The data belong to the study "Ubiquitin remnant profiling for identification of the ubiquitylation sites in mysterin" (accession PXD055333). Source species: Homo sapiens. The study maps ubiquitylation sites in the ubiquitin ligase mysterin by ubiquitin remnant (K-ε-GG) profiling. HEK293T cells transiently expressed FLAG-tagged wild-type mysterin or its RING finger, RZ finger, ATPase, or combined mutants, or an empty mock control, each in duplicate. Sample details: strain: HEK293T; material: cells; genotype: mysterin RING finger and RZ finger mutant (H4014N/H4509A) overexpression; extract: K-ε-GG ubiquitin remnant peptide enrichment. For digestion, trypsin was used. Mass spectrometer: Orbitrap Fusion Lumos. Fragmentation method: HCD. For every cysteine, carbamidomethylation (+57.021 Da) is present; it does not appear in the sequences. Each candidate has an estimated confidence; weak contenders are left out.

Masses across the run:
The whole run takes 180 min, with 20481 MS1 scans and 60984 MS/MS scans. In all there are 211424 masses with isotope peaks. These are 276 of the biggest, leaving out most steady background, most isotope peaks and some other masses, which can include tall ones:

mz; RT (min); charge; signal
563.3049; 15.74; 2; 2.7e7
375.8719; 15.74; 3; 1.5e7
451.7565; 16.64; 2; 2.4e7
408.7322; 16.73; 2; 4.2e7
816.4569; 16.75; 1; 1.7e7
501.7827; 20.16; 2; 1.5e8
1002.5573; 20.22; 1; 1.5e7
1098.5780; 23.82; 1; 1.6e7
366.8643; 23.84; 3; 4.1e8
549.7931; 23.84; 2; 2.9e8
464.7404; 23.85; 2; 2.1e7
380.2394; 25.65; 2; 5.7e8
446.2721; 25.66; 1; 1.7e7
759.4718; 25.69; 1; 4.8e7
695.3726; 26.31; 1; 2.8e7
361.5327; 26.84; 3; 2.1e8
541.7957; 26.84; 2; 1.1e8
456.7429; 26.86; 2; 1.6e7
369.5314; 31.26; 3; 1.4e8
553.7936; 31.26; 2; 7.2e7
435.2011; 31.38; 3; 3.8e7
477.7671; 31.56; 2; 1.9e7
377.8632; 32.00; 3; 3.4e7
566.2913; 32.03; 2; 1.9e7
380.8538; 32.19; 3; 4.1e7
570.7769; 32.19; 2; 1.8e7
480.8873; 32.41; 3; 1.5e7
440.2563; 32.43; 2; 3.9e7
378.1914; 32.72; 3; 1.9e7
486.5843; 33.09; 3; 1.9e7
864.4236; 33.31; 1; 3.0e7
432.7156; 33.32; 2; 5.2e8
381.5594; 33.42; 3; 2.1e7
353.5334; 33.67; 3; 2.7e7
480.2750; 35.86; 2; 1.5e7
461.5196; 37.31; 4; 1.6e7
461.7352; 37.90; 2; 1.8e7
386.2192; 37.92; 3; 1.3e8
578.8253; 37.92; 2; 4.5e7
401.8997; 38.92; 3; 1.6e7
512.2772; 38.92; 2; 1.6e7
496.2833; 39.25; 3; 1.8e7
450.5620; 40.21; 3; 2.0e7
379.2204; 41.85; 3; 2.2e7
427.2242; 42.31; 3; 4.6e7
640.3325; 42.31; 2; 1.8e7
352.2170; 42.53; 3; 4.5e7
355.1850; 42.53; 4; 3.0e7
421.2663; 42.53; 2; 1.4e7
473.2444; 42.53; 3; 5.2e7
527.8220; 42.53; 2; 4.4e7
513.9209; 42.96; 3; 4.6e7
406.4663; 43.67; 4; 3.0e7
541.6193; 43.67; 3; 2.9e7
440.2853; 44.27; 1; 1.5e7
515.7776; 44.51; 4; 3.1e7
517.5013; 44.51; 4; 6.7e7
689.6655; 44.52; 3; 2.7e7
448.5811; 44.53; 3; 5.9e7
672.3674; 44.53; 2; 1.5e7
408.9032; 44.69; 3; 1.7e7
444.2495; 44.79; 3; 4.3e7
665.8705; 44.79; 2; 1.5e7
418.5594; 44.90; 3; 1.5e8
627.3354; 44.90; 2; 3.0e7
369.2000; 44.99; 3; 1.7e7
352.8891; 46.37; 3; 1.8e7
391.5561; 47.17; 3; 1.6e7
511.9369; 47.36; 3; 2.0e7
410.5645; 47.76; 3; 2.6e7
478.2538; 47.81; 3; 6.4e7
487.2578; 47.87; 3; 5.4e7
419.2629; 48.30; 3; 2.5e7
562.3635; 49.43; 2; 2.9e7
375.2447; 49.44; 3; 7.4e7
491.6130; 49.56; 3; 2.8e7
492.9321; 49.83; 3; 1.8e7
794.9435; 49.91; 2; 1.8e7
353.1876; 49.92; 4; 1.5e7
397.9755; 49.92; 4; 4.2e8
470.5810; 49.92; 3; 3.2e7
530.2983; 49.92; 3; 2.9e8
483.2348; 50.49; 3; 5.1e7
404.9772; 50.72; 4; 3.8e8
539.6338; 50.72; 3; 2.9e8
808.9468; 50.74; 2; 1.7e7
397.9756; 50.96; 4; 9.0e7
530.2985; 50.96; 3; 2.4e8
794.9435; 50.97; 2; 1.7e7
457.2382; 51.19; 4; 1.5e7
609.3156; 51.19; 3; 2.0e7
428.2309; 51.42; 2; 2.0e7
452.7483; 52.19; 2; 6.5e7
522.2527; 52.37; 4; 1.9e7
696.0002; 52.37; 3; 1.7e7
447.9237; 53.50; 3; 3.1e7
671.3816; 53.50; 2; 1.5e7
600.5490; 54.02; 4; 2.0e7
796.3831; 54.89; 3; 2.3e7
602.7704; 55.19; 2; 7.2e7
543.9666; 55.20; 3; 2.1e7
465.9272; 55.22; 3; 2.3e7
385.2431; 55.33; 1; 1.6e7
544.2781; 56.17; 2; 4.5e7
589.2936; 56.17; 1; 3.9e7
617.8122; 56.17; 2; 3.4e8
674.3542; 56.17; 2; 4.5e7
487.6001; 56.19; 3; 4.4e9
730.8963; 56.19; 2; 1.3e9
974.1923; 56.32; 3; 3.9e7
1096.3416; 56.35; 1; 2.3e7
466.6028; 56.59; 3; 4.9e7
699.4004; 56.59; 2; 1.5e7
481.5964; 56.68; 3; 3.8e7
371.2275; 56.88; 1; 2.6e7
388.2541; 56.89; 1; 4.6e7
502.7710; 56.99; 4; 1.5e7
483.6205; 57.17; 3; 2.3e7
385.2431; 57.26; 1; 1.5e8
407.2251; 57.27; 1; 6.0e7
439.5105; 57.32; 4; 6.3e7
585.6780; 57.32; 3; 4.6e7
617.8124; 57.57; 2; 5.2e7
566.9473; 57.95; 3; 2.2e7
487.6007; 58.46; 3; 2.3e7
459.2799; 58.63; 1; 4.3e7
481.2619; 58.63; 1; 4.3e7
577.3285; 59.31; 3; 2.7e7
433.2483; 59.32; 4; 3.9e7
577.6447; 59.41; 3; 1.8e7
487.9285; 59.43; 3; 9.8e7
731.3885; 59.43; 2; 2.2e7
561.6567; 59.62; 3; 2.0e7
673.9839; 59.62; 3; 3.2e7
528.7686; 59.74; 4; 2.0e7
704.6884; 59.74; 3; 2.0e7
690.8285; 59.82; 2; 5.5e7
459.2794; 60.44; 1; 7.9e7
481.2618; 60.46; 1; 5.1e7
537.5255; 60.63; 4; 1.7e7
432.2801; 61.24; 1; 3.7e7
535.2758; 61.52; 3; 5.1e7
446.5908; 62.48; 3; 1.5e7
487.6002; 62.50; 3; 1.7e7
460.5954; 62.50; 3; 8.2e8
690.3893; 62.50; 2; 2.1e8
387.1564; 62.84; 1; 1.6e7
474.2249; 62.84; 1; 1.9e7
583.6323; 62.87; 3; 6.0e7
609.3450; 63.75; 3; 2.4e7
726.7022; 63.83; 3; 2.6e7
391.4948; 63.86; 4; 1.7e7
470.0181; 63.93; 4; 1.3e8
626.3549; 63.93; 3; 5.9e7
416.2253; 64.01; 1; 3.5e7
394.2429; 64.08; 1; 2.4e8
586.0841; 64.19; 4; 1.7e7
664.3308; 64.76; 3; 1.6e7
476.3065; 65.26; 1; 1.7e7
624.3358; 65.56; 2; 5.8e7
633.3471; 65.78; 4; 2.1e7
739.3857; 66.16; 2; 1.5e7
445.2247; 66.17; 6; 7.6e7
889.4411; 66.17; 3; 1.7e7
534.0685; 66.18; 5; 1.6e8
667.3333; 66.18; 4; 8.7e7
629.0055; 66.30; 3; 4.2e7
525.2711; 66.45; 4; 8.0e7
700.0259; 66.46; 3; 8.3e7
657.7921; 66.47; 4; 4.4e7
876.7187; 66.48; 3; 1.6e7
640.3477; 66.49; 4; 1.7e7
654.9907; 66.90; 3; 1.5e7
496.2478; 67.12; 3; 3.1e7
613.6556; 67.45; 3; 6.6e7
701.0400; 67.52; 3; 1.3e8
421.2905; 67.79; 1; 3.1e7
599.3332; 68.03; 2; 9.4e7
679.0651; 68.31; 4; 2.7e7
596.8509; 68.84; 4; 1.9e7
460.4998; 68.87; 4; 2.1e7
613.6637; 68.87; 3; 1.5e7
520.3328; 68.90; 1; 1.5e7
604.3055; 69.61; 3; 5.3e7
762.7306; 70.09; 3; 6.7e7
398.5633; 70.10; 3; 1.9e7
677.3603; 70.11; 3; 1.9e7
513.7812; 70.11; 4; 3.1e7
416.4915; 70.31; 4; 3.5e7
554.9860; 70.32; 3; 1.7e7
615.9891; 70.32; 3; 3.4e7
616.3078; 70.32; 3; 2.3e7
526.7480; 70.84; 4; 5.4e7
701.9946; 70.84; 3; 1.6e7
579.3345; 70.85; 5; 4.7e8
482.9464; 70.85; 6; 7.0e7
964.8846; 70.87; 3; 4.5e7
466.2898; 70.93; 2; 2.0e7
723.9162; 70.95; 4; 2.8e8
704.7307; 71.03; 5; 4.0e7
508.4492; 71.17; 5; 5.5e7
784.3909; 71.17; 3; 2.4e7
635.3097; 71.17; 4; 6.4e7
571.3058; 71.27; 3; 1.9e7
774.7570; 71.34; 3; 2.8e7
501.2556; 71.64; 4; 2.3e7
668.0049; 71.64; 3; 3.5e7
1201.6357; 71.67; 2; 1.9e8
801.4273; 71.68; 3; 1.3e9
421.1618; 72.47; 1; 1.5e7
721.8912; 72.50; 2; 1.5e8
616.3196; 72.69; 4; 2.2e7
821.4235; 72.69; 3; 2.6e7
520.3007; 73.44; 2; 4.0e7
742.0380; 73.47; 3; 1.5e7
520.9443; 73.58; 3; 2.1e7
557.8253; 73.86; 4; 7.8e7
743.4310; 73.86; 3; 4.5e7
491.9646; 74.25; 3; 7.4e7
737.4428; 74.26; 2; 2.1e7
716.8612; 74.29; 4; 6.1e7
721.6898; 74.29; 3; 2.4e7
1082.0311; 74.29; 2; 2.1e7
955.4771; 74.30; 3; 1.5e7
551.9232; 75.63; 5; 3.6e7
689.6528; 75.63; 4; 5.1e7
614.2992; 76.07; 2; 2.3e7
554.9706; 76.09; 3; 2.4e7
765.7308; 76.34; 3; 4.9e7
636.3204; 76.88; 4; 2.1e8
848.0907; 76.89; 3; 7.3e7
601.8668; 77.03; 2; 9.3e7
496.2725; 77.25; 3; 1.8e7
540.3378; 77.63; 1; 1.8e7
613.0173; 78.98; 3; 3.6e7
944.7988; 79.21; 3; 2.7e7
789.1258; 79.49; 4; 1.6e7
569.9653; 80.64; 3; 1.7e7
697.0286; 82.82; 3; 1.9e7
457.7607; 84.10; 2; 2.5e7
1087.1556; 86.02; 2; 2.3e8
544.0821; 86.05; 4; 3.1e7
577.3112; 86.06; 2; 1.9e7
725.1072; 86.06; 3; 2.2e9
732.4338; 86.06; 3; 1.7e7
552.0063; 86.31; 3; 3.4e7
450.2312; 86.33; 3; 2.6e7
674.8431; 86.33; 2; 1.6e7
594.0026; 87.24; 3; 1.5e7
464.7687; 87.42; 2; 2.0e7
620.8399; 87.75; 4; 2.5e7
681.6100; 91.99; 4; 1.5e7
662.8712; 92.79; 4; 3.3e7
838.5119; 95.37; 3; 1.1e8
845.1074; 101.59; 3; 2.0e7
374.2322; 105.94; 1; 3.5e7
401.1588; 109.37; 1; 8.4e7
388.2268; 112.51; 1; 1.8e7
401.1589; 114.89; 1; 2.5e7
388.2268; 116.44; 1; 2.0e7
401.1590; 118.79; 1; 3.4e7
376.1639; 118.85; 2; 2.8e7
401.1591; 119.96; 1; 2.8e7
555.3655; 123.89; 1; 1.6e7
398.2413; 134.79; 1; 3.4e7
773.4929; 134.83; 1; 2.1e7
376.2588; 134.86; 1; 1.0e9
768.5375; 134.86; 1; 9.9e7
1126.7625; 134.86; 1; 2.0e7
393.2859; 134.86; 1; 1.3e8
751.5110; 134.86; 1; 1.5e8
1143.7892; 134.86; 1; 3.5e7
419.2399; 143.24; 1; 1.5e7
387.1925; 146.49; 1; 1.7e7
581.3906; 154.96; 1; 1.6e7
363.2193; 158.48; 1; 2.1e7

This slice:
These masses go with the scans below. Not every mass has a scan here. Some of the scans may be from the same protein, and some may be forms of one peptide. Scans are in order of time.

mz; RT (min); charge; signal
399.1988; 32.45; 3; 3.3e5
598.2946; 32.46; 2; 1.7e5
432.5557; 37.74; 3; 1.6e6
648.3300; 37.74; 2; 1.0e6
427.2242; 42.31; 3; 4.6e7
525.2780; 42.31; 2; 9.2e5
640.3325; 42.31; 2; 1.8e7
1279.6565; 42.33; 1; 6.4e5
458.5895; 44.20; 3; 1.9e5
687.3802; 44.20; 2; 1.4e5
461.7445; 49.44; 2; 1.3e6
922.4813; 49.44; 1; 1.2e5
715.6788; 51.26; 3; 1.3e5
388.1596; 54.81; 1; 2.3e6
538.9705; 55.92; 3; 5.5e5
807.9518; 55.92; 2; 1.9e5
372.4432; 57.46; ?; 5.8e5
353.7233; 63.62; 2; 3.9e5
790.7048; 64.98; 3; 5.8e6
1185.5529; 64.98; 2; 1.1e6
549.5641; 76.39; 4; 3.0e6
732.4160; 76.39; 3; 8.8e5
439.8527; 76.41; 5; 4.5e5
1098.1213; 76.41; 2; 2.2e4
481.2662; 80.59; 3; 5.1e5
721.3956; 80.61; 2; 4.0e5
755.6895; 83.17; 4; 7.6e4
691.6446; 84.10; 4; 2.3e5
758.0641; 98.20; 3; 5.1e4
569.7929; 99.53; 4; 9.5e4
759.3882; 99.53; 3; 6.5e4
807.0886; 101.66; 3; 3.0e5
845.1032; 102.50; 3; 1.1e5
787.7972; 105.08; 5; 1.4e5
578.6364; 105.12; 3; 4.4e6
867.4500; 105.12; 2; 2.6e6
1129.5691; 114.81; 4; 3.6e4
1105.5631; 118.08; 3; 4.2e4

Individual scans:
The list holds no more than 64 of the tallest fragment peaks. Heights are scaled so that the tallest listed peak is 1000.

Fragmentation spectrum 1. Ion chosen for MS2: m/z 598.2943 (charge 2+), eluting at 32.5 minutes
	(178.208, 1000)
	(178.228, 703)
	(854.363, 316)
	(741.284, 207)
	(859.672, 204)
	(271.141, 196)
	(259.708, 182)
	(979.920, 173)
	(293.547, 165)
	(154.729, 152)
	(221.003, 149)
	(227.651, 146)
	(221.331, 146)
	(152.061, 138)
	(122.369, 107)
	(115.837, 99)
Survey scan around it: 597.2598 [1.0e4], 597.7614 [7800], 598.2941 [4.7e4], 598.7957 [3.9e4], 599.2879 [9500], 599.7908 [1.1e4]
Interpreted peaks:
ion	m/z
y6	741.284
y7 +I	854.363
Putative IDs:
* VK(+114.04)ICM(+15.99)ETGK - 90%
Protein: E3 ubiquitin-protein ligase RNF213 (RNF213, Q63HN8)

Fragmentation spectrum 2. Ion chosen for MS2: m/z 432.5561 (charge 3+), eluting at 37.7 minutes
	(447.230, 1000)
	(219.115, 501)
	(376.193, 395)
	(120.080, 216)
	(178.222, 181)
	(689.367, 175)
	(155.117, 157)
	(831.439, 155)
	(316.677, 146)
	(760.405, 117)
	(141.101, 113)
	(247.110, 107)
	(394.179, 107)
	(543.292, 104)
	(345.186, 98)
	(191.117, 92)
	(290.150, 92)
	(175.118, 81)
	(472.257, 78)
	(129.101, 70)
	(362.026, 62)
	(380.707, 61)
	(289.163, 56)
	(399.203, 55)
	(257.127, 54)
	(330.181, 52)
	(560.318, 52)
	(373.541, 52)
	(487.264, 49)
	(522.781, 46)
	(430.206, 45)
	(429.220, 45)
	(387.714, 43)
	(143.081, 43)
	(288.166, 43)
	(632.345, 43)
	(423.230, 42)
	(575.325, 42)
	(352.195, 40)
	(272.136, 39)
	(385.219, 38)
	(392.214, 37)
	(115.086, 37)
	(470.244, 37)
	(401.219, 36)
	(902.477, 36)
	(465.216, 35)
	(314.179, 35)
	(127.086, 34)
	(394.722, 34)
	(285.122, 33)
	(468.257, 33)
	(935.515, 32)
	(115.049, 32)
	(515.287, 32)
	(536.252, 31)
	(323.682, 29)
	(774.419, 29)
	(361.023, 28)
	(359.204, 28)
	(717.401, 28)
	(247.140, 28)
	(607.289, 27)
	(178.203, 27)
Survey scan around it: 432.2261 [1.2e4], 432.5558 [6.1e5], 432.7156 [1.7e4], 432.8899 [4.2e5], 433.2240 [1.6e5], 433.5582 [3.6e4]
Interpreted peaks:
ion	m/z
y1 +R	175.118
y2 +N	289.163
y3 +S	376.193
y4 +A	447.230
y5 +K(+114.04)	689.367
y5^2+	345.186
y6 +A	760.405
y6^2+	380.707
y7 +A	831.439
y8 +A	902.477
b2 +M(+15.99)V	247.110
b3 +F	394.179
b4 +A	465.216
b5 +A	536.252
b6 +A	607.289
y2-17	272.136
y4-18	429.220
y4-17	430.206
b3-64	330.181
b4-64	401.219
b5-64	472.257
b6-64	543.292
a2	219.115
int AA-28	115.086
int AA	143.081
int FAA	290.150
int AK(+114.04)	314.179
int AAK(+114.04)	385.219
Imm-F	120.080
Putative IDs:
* M(+15.99)VFAAAK(+114.04)ASNR - 99%
Protein: E3 ubiquitin-protein ligase RNF213 (RNF213, Q63HN8)

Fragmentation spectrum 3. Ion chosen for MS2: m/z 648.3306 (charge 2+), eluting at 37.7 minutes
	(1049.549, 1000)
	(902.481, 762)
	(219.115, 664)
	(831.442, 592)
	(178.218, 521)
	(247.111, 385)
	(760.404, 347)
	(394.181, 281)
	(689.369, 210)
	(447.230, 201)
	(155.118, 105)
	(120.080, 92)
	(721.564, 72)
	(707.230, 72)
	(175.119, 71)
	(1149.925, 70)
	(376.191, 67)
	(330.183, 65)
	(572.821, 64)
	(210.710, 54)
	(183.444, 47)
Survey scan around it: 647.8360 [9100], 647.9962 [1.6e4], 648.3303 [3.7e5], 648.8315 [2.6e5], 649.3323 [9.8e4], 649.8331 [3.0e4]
Same neutral mass as scan 2, at another charge and at about the same time. Shared peaks include that scan's b3, y1, y3, y4, y5, y6, y7 and y8.
Interpreted peaks:
ion	m/z
y1 +R	175.119
y3 +SN	376.191
y4 +A	447.230
y5 +K(+114.04)	689.369
y6 +A	760.404
y7 +A	831.442
y8 +A	902.481
y9 +F	1049.549
b2 +M(+15.99)V	247.111
b3 +F	394.181
b3-64	330.183
a2	219.115
Imm-F	120.080
Putative IDs:
* M(+15.99)VFAAAK(+114.04)ASNR - 99%
Protein: E3 ubiquitin-protein ligase RNF213 (RNF213, Q63HN8)

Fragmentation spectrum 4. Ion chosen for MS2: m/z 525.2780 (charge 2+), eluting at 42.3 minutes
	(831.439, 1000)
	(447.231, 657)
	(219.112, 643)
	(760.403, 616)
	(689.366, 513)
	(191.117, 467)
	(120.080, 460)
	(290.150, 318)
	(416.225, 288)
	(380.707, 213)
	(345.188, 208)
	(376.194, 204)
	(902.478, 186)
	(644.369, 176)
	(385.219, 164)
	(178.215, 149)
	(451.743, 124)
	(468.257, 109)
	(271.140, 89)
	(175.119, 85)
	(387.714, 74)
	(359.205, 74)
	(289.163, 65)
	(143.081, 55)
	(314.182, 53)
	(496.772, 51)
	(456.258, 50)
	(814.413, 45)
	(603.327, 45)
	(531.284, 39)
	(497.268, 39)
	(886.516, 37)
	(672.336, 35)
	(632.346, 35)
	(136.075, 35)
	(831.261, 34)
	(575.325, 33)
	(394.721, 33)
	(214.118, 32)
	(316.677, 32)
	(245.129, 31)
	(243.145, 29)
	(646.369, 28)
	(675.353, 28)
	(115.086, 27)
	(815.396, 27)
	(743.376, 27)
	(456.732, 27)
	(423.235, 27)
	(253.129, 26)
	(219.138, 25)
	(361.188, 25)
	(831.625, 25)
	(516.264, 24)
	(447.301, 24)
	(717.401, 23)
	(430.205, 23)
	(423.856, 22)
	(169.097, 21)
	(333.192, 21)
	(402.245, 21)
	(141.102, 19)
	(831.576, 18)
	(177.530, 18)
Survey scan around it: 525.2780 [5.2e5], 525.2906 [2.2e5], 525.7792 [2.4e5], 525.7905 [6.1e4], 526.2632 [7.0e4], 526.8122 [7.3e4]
Compared with scan 2, this peptide measures about 246.11 Da lighter. The peaks in common include scan 2's y3, y4, y5, y5^2+, y6, y6^2+, y7 and y8. Moved by the same mass: that scan's b4 to 219.112 (b2 here), b5 to 290.150 (b3 here), b6 to 361.188 (b4 here).
Interpreted peaks:
ion	m/z
y1 +R	175.119
y2 +N	289.163
y3 +S	376.194
y4 +A	447.231
y5 +K(+114.04)	689.366
y5^2+	345.188
y6 +A	760.403
y6^2+	380.707
y7 +A	831.439
y7^2+	416.225
y8 +A	902.478
y8^2+	451.743
b2 +FA	219.112
b3 +A	290.150
b4 +A	361.188
b5 +K(+114.04)	603.327
y4-17	430.205
y5-17	672.336
y7-17	814.413
b7-18	743.376
a2	191.117
a4	333.192
int AA-28	115.086
int AA	143.081
int AAA	214.118
int AK(+114.04)	314.182
int AAK(+114.04)	385.219
int AAAK(+114.04)	456.258
Imm-F	120.080
Putative IDs:
* FAAAK(+114.04)ASNR - 99%
Protein: E3 ubiquitin-protein ligase RNF213 (RNF213, Q63HN8)

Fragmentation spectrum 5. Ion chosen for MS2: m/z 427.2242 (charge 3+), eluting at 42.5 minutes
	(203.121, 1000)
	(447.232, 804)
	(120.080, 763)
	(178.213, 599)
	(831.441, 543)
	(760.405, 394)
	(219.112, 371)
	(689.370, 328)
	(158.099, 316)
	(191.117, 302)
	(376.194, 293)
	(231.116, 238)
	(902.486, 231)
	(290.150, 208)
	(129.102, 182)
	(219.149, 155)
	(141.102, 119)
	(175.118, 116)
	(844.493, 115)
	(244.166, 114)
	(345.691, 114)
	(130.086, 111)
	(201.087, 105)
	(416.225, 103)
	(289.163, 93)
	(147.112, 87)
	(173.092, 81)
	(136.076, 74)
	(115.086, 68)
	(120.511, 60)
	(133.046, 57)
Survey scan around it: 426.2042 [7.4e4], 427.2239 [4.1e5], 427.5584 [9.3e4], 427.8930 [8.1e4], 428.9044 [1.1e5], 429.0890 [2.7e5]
Compared with scan 2, the neutral mass is about 16.00 Da lighter. The peaks in common include scan 2's y1, y2, y3, y4, y5, y6, y7 and y8. Shifted by that mass: scan 2's b2 to 231.116.
Interpreted peaks:
ion	m/z
y1 +R	175.118
y2 +N	289.163
y3 +S	376.194
y4 +A	447.232
y5 +K(+114.04)	689.370
y6 +A	760.405
y7 +A	831.441
y7^2+	416.225
y8 +A	902.486
b2 +MV	231.116
a2	203.121
int FA-28	191.117
int FA	219.112
int FAA	290.150
Imm-F	120.080
Putative IDs:
* MVFAAAK(+114.04)ASNR - 99%
Protein: E3 ubiquitin-protein ligase RNF213 (RNF213, Q63HN8)

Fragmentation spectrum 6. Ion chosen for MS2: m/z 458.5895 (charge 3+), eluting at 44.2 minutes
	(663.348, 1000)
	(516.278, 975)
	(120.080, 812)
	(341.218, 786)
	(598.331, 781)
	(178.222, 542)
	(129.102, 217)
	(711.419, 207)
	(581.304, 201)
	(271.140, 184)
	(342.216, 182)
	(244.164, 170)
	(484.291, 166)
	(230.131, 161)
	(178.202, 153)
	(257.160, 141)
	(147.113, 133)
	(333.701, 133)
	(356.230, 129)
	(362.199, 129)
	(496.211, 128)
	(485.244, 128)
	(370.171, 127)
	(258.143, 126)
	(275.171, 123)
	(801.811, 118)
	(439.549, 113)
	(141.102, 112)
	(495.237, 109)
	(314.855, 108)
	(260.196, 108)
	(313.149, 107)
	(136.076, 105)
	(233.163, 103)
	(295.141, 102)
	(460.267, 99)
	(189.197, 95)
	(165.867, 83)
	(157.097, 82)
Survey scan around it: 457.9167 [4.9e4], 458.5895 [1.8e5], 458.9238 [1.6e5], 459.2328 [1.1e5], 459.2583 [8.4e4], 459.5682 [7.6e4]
Interpreted peaks:
ion	m/z
y1 +K	147.113
y2 +Q	275.171
y3 +S	362.199
y4^2+ +P	230.131
y5 +G	516.278
y6 +F	663.348
b2 +IK(+114.04)	356.230
b3 +Q	484.291
b4 +N	598.331
b5 +I	711.419
y1-18	129.102
y2-18	257.160
y2-17	258.143
b4-17	581.304
int PSQ-18	295.141
int PSQ	313.149
int GPSQ	370.171
int K(+114.04)QN	485.244
Imm-F	120.080
Putative IDs:
* IK(+114.04)QNIFGPSQK - 99%
Protein: E3 ubiquitin-protein ligase RNF213 (RNF213, Q63HN8)

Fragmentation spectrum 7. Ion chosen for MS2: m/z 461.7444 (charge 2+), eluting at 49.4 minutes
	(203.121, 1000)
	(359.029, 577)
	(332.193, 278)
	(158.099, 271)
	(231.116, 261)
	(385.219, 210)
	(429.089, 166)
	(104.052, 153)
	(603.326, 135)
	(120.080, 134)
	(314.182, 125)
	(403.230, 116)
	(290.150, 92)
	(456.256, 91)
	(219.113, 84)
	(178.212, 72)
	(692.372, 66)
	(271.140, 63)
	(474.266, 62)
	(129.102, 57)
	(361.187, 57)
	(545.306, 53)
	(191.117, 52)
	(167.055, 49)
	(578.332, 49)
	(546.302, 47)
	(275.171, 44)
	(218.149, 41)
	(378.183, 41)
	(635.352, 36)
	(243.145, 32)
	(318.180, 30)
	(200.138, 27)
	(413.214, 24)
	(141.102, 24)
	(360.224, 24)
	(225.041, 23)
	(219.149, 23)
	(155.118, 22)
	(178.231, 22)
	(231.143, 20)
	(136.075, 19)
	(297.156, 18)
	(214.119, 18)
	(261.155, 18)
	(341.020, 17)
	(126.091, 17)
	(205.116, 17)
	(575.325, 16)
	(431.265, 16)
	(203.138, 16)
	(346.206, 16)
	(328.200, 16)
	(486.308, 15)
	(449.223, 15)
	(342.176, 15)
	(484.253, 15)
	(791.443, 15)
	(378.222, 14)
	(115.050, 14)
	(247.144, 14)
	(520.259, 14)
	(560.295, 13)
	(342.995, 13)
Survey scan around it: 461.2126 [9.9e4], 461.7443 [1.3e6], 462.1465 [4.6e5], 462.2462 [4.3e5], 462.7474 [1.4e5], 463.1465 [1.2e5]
Relative to scan 5, the neutral mass is about 357.18 Da lighter. Recurring here: that scan's b2. Moved by the same mass: scan 5's y5 to 332.193 (y2 here), y6 to 403.230 (y3 here), y7 to 474.266 (y4 here), y8 to 545.306 (y5 here).
Interpreted peaks:
ion	m/z
y2 +K(+114.04)A	332.193
y3 +A	403.230
y4 +A	474.266
y5 +A	545.306
y6 +F	692.372
y7 +V	791.443
b2 +MV	231.116
b3 +F	378.183
b4 +A	449.223
b5 +A	520.259
y2-18	314.182
y3-18	385.219
y4-18	456.256
a2	203.121
int FA-28	191.117
int AAA	214.119
int FA	219.113
int VF-28	219.149
int VF	247.144
int FAA	290.150
int VFA	318.180
int FAAA	361.187
Imm-M	104.052
Imm-F	120.080
Putative IDs:
* MVFAAAK(+114.04)A - 99%
Protein: E3 ubiquitin-protein ligase RNF213 (RNF213, Q63HN8)

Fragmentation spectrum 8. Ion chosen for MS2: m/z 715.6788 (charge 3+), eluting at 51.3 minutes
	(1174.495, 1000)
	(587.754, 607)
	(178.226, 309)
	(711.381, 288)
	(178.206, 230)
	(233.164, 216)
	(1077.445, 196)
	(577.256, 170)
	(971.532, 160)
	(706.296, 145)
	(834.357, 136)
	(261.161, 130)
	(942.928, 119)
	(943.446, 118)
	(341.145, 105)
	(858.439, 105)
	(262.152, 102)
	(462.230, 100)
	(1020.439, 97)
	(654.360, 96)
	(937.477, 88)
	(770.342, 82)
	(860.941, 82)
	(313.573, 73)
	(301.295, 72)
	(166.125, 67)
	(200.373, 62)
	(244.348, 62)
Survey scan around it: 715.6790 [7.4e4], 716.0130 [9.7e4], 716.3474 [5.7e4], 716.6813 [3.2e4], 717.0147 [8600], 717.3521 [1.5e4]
Interpreted peaks:
ion	m/z
y2 +SR	262.152
y4 +AE	462.230
y5 +D	577.256
y6 +E	706.296
y7 +Q	834.357
y9 +GE	1020.439
y10 +G	1077.445
y11 +P	1174.495
y11^2+	587.754
y17^2+	942.928
b2 +IF	261.161
b8	971.532
a2	233.164
int PGGE	341.145
int PSQK(+114.04)V	654.360
Putative IDs:
* IFGPSQK(+114.04)VPGGEQEDAESR - 99%
Protein: E3 ubiquitin-protein ligase RNF213 (RNF213, Q63HN8)

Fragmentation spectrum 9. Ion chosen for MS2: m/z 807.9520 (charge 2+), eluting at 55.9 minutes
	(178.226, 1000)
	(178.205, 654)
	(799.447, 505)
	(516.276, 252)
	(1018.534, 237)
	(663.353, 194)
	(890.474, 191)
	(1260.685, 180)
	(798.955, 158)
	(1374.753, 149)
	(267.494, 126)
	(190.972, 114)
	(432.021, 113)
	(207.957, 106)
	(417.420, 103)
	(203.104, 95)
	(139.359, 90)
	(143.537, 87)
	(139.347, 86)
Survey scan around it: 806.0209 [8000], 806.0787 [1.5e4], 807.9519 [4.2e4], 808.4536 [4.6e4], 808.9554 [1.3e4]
Interpreted peaks:
ion	m/z
y5	516.276
y6 +F	663.353
y8 +NI	890.474
y9 +Q	1018.534
y10 +K(+114.04)	1260.685
p-18^2+	798.955
p-17^2+	799.447
Putative IDs:
* QLIK(+114.04)QNIFGPSQK - 90%
Protein: E3 ubiquitin-protein ligase RNF213 (RNF213, Q63HN8)

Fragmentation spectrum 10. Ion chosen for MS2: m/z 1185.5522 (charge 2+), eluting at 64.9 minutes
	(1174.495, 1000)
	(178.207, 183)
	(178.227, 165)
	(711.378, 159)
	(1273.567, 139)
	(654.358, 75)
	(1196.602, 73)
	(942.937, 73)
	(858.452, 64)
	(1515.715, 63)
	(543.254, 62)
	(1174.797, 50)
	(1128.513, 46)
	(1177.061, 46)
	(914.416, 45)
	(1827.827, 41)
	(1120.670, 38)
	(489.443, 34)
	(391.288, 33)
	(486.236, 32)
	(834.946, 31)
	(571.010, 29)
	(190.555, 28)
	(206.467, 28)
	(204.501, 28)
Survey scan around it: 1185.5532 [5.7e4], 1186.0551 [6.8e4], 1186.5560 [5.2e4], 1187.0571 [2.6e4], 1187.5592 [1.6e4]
Against scan 8, this peptide measures about 225.08 Da heavier. The peaks in common include scan 8's y11 and y17^2+. Moved by the same mass: that scan's b2 to 486.236 (b4 here), b8 to 1196.602 (b10 here).
Interpreted peaks:
ion	m/z
y11	1174.495
y12 +V	1273.567
y13 +K(+114.04)	1515.715
y16 +PSQ	1827.827
y16^2+	914.416
y17^2+ +G	942.937
b4	486.236
b5 +G	543.254
b10	1196.602
int PSQK(+114.04)V	654.358
Putative IDs:
* (-17.03)-QNIFGPSQK(+114.04)VPGGEQEDAESR - 90%
Protein: E3 ubiquitin-protein ligase RNF213 (RNF213, Q63HN8)

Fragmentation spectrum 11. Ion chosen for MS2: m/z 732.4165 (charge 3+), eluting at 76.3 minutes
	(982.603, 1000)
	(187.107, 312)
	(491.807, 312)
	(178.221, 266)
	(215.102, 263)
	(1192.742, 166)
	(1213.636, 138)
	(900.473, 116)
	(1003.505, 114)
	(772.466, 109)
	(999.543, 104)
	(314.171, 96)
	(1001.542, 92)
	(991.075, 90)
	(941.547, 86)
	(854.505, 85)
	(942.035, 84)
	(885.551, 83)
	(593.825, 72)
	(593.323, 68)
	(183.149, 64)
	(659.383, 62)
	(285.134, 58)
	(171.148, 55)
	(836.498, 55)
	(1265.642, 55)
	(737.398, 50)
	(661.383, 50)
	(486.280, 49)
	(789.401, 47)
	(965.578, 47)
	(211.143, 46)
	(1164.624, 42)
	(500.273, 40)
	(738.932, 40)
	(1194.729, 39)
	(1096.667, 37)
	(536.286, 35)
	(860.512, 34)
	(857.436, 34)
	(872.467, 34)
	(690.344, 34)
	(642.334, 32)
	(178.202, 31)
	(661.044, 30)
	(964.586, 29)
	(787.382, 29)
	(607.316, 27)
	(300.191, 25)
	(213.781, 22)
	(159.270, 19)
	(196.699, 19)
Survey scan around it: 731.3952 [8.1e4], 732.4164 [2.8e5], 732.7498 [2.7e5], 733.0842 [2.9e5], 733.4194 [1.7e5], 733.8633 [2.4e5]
Interpreted peaks:
ion	m/z
y5	659.383
y6 +I	772.466
y7 +L	885.551
y8 +P	982.603
y8^2+	491.807
y10 +PI	1192.742
y12^2+ +HF	738.932
y14^2+ +YK(+114.04)	941.547
y15^2+ +V	991.075
b2 +DV	215.102
b3 +V	314.171
b7	1003.505
b9 +PI	1213.636
b9^2+	607.316
y8-18	964.586
y8-17	965.578
a2	187.107
int PI-28	183.149
int PI	211.143
int HF	285.134
int VYK(+114.04)H	642.334
Putative IDs:
* DVVYK(+114.04)HFPIPLINRLEK - 99%
Protein: E3 ubiquitin-protein ligase RNF213 (RNF213, Q63HN8)

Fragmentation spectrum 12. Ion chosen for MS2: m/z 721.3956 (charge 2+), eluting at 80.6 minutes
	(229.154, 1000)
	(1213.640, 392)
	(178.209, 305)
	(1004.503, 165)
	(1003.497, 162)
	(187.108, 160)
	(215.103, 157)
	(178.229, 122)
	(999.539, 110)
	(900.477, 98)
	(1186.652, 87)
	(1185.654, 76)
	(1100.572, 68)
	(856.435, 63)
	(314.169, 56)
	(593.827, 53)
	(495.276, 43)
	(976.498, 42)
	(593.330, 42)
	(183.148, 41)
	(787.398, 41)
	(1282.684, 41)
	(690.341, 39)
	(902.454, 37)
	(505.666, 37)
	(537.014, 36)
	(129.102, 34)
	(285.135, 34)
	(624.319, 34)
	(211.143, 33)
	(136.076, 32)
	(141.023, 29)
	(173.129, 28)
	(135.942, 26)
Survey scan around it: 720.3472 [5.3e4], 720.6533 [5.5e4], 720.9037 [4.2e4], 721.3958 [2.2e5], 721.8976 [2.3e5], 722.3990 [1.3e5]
Compared with scan 11, this peptide measures about 753.45 Da lighter. Shared peaks include that scan's b2, b3, b7 and b9. Moved by the same mass: that scan's y8 to 229.154 (y2 here).
Interpreted peaks:
ion	m/z
y2 +PL	229.154
b2 +DV	215.103
b3 +V	314.169
b6 +YK(+114.04)H	856.435
b7 +F	1003.497
b8 +P	1100.572
b9 +I	1213.640
y2-18	211.143
a2	187.108
int HF	285.135
int YK(+114.04)HF	690.341
Imm-Y	136.076
b7 M+1	1004.503
Putative IDs:
* DVVYK(+114.04)HFPIPL - 99%
Protein: E3 ubiquitin-protein ligase RNF213 (RNF213, Q63HN8)

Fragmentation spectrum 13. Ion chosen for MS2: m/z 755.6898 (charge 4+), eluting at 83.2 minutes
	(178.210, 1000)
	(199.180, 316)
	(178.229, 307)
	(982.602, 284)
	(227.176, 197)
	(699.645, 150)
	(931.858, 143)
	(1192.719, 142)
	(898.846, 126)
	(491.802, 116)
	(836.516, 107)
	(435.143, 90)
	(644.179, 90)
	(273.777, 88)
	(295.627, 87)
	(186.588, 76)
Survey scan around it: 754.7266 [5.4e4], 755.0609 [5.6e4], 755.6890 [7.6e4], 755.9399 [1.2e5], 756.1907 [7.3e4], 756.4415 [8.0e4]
Interpreted peaks:
ion	m/z
y8	982.602
y8^2+	491.802
y10 +PI	1192.719
y21^3+	898.846
y22^3+ +V	931.858
b2 +LI	227.176
a2	199.180
Putative IDs:
* LIVIEEK(+114.04)DVVYKHFPIPLINRLEK - 30%
* LIVIEEKDVVYK(+114.04)HFPIPLINRLEK - 30%
Protein: E3 ubiquitin-protein ligase RNF213 (RNF213, Q63HN8), if the peptide is right

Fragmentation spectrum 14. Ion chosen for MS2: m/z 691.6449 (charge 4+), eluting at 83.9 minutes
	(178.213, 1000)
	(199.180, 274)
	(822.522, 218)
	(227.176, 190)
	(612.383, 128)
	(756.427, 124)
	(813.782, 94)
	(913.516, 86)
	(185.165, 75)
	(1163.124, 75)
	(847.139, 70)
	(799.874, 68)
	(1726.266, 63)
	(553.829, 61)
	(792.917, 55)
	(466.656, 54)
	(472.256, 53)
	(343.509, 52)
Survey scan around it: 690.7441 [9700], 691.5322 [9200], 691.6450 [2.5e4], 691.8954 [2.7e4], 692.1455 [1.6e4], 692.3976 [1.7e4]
Interpreted peaks:
ion	m/z
y5	612.383
y7 +PI	822.522
y9^2+ +HF	553.829
y11^2+ +YK(+114.04)	756.427
y17^2+	1163.124
b2 +LI	227.176
a2	199.180
Putative IDs:
* LIVIEEK(+114.04)DVVYK(+114.04)HFPIPLINR - 35%
Protein: E3 ubiquitin-protein ligase RNF213 (RNF213, Q63HN8), if the peptide is right

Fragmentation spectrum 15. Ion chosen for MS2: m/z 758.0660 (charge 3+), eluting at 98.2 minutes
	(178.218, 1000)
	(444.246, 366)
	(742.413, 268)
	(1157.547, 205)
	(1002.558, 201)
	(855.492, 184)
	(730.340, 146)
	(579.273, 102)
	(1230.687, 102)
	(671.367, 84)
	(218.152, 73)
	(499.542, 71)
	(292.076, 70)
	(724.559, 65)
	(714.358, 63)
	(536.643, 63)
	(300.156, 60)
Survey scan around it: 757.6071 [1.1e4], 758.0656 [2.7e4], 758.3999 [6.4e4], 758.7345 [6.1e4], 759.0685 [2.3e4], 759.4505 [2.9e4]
Interpreted peaks:
ion	m/z
y2 +AK	218.152
y4 +PE	444.246
y6 +NL	671.367
y7 +A	742.413
y8 +L	855.492
y9 +F	1002.558
y11 +DI	1230.687
b6	730.340
b10	1157.547
b10^2+	579.273
int ALD	300.156
Putative IDs:
* SGK(+114.04)DDIQALDIFLANLPEAK - 90%
Protein: E3 ubiquitin-protein ligase RNF213 (RNF213, Q63HN8)

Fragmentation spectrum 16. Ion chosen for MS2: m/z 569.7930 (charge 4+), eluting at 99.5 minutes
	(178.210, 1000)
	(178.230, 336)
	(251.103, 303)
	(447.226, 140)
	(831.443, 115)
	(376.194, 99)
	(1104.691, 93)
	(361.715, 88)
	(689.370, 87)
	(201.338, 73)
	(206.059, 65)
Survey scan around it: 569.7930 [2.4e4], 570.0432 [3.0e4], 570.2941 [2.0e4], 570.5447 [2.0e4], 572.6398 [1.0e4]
Interpreted peaks:
ion	m/z
y3 +SNR	376.194
y4 +A	447.226
y5 +K(+114.04)	689.370
y7 +AA	831.443
a2	251.103
Putative IDs:
* DYYSLIK(+114.04)MVFAAAK(+114.04)ASNR - 35%
Protein: E3 ubiquitin-protein ligase RNF213 (RNF213, Q63HN8), if the peptide is right

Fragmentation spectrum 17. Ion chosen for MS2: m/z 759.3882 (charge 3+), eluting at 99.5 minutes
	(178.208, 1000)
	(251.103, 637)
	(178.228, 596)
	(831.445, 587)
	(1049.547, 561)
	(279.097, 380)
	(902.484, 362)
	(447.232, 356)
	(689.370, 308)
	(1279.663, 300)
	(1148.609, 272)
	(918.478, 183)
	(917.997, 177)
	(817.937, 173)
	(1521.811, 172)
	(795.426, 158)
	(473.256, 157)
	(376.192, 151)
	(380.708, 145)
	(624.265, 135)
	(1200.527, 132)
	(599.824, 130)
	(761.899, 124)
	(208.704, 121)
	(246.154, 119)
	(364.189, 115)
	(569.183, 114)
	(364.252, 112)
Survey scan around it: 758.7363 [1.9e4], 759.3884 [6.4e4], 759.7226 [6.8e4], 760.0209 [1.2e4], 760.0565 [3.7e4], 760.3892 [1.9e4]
Relative to scan 5, this peptide measures about 996.49 Da heavier. Shared peaks include that scan's y3, y4, y5, y7 and y8.
Interpreted peaks:
ion	m/z
y3 +SNR	376.192
y4 +A	447.232
y5 +K(+114.04)	689.370
y6^2+ +A	380.708
y7 +A	831.445
y8 +A	902.484
y9 +F	1049.547
y10 +V	1148.609
y11 +M	1279.663
y12 +K(+114.04)	1521.811
y13^2+ +I	817.937
y15^2+ +SL	917.997
b2 +DY	279.097
b5-18	624.265
a2	251.103
int YSL	364.189
int K(+114.04)MV	473.256
Putative IDs:
* DYYSLIK(+114.04)MVFAAAK(+114.04)ASNR - 85%
Protein: E3 ubiquitin-protein ligase RNF213 (RNF213, Q63HN8)

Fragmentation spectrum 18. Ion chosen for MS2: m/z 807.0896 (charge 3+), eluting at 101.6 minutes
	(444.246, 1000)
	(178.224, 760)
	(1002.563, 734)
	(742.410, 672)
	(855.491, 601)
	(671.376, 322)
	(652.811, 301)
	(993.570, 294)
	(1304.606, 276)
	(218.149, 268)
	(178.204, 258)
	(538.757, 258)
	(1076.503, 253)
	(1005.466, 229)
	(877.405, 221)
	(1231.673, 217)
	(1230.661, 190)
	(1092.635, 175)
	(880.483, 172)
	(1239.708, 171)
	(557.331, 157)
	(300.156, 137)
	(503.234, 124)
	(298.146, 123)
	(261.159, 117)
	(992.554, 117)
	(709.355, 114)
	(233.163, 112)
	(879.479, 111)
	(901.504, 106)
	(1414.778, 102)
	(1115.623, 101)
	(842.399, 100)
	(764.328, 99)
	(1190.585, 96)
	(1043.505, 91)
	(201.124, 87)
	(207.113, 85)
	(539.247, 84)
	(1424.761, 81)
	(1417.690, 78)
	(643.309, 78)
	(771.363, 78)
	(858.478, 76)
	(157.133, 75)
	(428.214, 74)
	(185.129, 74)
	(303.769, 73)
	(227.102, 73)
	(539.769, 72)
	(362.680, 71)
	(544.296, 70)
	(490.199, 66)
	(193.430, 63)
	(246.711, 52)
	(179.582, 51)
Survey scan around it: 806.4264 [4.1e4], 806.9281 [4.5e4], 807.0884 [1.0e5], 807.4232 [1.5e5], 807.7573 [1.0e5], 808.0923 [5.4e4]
Against scan 15, the neutral mass is about 147.07 Da heavier. Recurring here: that scan's y2, y4, y6, y7, y8, y9 and y11. Shifted by that mass, divided by the ion's charge: that scan's b6 to 877.405 (b8 here), b10 to 1304.606 (b12 here), b10^2+ to 652.811 (b12^2+ here).
Interpreted peaks:
ion	m/z
y2 +AK	218.149
y4 +PE	444.246
y5 +L	557.331
y6 +N	671.376
y7 +A	742.410
y8 +L	855.491
y9 +F	1002.563
y11 +DI	1230.661
y13 +AL	1414.778
b7	764.328
b8 +I	877.405
b9 +Q	1005.466
b9^2+	503.234
b10 +A	1076.503
b10^2+	538.757
b12 +LD	1304.606
b12^2+	652.811
b13 +I	1417.690
b13^2+	709.355
y2-17	201.124
int AL-28	157.133
int AL	185.129
int PE	227.102
int IF-28	233.163
int IF	261.159
int ALD	300.156
int DIQA	428.214
y11 M+1	1231.673
Putative IDs:
* NFSGKDDIQALDIFLANLPEAK - 99%
Protein: E3 ubiquitin-protein ligase RNF213 (RNF213, Q63HN8)

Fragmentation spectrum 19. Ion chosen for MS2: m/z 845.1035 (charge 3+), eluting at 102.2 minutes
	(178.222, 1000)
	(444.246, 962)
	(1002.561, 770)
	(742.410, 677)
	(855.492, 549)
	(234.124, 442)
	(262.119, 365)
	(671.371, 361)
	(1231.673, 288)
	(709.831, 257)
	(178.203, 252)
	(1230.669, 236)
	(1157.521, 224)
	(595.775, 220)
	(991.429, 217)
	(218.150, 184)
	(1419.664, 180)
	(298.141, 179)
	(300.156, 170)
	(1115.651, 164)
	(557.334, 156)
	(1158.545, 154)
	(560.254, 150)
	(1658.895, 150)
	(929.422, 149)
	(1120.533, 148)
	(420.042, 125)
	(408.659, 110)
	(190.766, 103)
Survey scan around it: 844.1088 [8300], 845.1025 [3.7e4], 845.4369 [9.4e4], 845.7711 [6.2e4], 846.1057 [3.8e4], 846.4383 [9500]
Compared with scan 18, the neutral mass is about 114.04 Da heavier. Recurring here: that scan's y2, y4, y5, y6, y7, y8, y9 and y11. Moved by the same mass, divided by the ion's charge: scan 18's b9^2+ to 560.254, b10^2+ to 595.775, b12^2+ to 709.831.
Interpreted peaks:
ion	m/z
y2 +AK	218.150
y4 +PE	444.246
y5 +L	557.334
y6 +N	671.371
y7 +A	742.410
y8 +L	855.492
y9 +F	1002.561
y10 +I	1115.651
y11 +D	1230.669
b2 +NF	262.119
b9^2+	560.254
b10^2+ +A	595.775
b12^2+ +LD	709.831
a2	234.124
int PEA	298.141
int ALD	300.156
y11 M+1	1231.673
Putative IDs:
* NFSGK(+114.04)DDIQALDIFLANLPEAK - 99%
Protein: E3 ubiquitin-protein ligase RNF213 (RNF213, Q63HN8)

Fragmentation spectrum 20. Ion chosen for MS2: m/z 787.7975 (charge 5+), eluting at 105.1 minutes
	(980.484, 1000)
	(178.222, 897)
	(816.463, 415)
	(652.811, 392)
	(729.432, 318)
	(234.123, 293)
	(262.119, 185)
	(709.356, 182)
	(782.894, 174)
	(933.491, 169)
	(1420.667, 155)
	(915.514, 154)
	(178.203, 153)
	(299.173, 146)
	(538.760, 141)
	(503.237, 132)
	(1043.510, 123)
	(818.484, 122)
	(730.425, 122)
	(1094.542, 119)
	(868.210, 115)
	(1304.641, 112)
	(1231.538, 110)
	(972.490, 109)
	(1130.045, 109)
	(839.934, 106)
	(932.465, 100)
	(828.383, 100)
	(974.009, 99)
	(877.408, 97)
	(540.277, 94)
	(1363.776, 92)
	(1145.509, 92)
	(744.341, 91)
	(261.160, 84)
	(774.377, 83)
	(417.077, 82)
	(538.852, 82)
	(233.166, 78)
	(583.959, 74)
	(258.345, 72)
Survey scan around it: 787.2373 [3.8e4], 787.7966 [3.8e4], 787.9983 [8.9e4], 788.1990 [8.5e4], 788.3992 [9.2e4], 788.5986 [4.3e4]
Relative to scan 18, this peptide measures about 1515.70 Da heavier. Shared peaks include scan 18's b8, b9^2+, b10^2+, b12^2+ and b13^2+.
Interpreted peaks:
ion	m/z
y6	729.432
y7 +S	816.463
y12	1420.667
y16^2+	980.484
b2 +NF	262.119
b8	877.408
b9^2+ +Q	503.237
b10^2+ +A	538.760
b12^2+ +LD	652.811
b13^2+ +I	709.356
b14^2+ +F	782.894
b14-17^2+	774.377
a2	234.123
int IF-28	233.166
int IF	261.160
int LAN	299.173
int PEAK(+114.04)	540.277
Putative IDs:
* NFSGKDDIQALDIFLANLPEAK(+114.04)CSEEVSPMQLIK - 90%
Protein: E3 ubiquitin-protein ligase RNF213 (RNF213, Q63HN8)

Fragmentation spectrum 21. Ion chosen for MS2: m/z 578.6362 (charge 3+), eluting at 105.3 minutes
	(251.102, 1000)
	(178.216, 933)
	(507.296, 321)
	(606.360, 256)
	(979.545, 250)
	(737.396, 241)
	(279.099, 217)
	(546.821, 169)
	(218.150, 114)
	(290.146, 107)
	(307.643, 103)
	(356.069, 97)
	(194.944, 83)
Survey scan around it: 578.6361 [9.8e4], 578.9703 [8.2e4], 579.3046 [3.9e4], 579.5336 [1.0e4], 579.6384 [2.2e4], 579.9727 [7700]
Compared with scan 17, this peptide measures about 542.26 Da lighter. The peaks in common include scan 17's b2. Shifted by that mass, divided by the ion's charge: scan 17's y9 to 507.296 (y5 here), y10 to 606.360 (y6 here), y11 to 737.396 (y7 here), y12 to 979.545 (y8 here), y13^2+ to 546.821 (y9^2+ here).
Interpreted peaks:
ion	m/z
y2 +AK	218.150
y5 +FAA	507.296
y6 +V	606.360
y7 +M	737.396
y8 +K(+114.04)	979.545
y9^2+ +I	546.821
b2 +DY	279.099
a2	251.102
Putative IDs:
* DYYSLIK(+114.04)MVFAAAK - 99%
Protein: E3 ubiquitin-protein ligase RNF213 (RNF213, Q63HN8)

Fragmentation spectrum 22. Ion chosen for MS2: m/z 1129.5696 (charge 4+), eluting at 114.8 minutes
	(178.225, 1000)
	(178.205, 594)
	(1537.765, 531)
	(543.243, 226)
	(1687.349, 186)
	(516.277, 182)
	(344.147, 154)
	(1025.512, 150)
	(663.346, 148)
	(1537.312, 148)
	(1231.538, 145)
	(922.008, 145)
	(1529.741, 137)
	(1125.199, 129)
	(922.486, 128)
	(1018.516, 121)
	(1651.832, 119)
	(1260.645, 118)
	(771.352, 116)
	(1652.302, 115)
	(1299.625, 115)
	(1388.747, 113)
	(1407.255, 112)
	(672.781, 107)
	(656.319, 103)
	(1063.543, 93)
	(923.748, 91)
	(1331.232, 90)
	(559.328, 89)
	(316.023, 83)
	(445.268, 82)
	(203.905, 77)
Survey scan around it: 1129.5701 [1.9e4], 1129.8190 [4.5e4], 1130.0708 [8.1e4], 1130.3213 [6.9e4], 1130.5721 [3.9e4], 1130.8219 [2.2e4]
Interpreted peaks: nothing assigned
Putative IDs: unidentified

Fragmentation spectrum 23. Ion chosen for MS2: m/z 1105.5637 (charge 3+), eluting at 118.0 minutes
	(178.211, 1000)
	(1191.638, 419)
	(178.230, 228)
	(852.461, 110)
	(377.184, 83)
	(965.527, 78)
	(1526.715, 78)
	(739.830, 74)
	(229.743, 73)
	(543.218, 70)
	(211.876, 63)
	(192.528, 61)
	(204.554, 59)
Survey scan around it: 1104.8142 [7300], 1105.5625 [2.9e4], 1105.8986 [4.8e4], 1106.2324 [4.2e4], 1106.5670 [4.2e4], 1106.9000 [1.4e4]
Interpreted peaks:
ion	m/z
y8	852.461
y9 +I	965.527
y11 +PE	1191.638
b3 +NYV	377.184
Putative IDs:
* NYVALQILQQTFFEGDQQPEIIFGSGFPK - 60%
Protein: E3 ubiquitin-protein ligase RNF213 (RNF213, Q63HN8), if the peptide is right

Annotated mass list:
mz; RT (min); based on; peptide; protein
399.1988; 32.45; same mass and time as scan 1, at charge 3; VK(+114.04)ICM(+15.99)ETGK; RNF213
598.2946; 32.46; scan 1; VK(+114.04)ICM(+15.99)ETGK; RNF213
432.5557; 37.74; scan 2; M(+15.99)VFAAAK(+114.04)ASNR; RNF213
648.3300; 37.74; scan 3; M(+15.99)VFAAAK(+114.04)ASNR; RNF213
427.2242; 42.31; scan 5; MVFAAAK(+114.04)ASNR; RNF213
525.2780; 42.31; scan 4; FAAAK(+114.04)ASNR; RNF213
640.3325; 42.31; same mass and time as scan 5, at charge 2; MVFAAAK(+114.04)ASNR; RNF213
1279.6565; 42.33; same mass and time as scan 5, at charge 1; MVFAAAK(+114.04)ASNR; RNF213
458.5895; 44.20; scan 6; IK(+114.04)QNIFGPSQK; RNF213
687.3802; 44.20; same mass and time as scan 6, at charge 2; IK(+114.04)QNIFGPSQK; RNF213
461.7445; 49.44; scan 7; MVFAAAK(+114.04)A; RNF213
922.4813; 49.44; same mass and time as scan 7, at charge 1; MVFAAAK(+114.04)A; RNF213
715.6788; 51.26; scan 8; IFGPSQK(+114.04)VPGGEQEDAESR; RNF213
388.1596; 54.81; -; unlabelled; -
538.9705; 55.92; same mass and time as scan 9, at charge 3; QLIK(+114.04)QNIFGPSQK; RNF213
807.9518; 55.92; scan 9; QLIK(+114.04)QNIFGPSQK; RNF213
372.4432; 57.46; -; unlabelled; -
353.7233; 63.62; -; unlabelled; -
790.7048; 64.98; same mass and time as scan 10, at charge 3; (-17.03)-QNIFGPSQK(+114.04)VPGGEQEDAESR; RNF213
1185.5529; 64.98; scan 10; (-17.03)-QNIFGPSQK(+114.04)VPGGEQEDAESR; RNF213
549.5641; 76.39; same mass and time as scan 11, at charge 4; DVVYK(+114.04)HFPIPLINRLEK; RNF213
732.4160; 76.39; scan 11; DVVYK(+114.04)HFPIPLINRLEK; RNF213
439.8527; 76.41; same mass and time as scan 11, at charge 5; DVVYK(+114.04)HFPIPLINRLEK; RNF213
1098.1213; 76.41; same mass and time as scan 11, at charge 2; DVVYK(+114.04)HFPIPLINRLEK; RNF213
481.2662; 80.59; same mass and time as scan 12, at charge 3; DVVYK(+114.04)HFPIPL; RNF213
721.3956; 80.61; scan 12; DVVYK(+114.04)HFPIPL; RNF213
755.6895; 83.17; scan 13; LIVIEEK(+114.04)DVVYKHFPIPLINRLEK (only a guess); RNF213, if the peptide is right
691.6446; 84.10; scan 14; LIVIEEK(+114.04)DVVYK(+114.04)HFPIPLINR (only a guess); RNF213, if the peptide is right
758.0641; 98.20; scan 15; SGK(+114.04)DDIQALDIFLANLPEAK; RNF213
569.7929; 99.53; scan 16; DYYSLIK(+114.04)MVFAAAK(+114.04)ASNR (only a guess); RNF213, if the peptide is right
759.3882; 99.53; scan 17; DYYSLIK(+114.04)MVFAAAK(+114.04)ASNR; RNF213
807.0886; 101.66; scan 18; NFSGKDDIQALDIFLANLPEAK; RNF213
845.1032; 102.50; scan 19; NFSGK(+114.04)DDIQALDIFLANLPEAK; RNF213
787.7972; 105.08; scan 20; NFSGKDDIQALDIFLANLPEAK(+114.04)CSEEVSPMQLIK; RNF213
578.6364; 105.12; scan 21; DYYSLIK(+114.04)MVFAAAK; RNF213
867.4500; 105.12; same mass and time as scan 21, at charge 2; DYYSLIK(+114.04)MVFAAAK; RNF213
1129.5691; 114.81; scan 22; unlabelled; -
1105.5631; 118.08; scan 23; NYVALQILQQTFFEGDQQPEIIFGSGFPK (uncertain); RNF213, if the peptide is right

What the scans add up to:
- Scans 1, 2, 3, 4, 5, 6, 7, 8, 9, 10, 11, 12, 15, 17, 18, 19, 20 and 21: 15 peptides of E3 ubiquitin-protein ligase RNF213 (RNF213, Q63HN8). These scans cover residues 2955-2972, 2986-3040, 3090-3098 and 3155-3171 of its 5207 residues. Scans 13, 14, 16 and 23 may belong here too.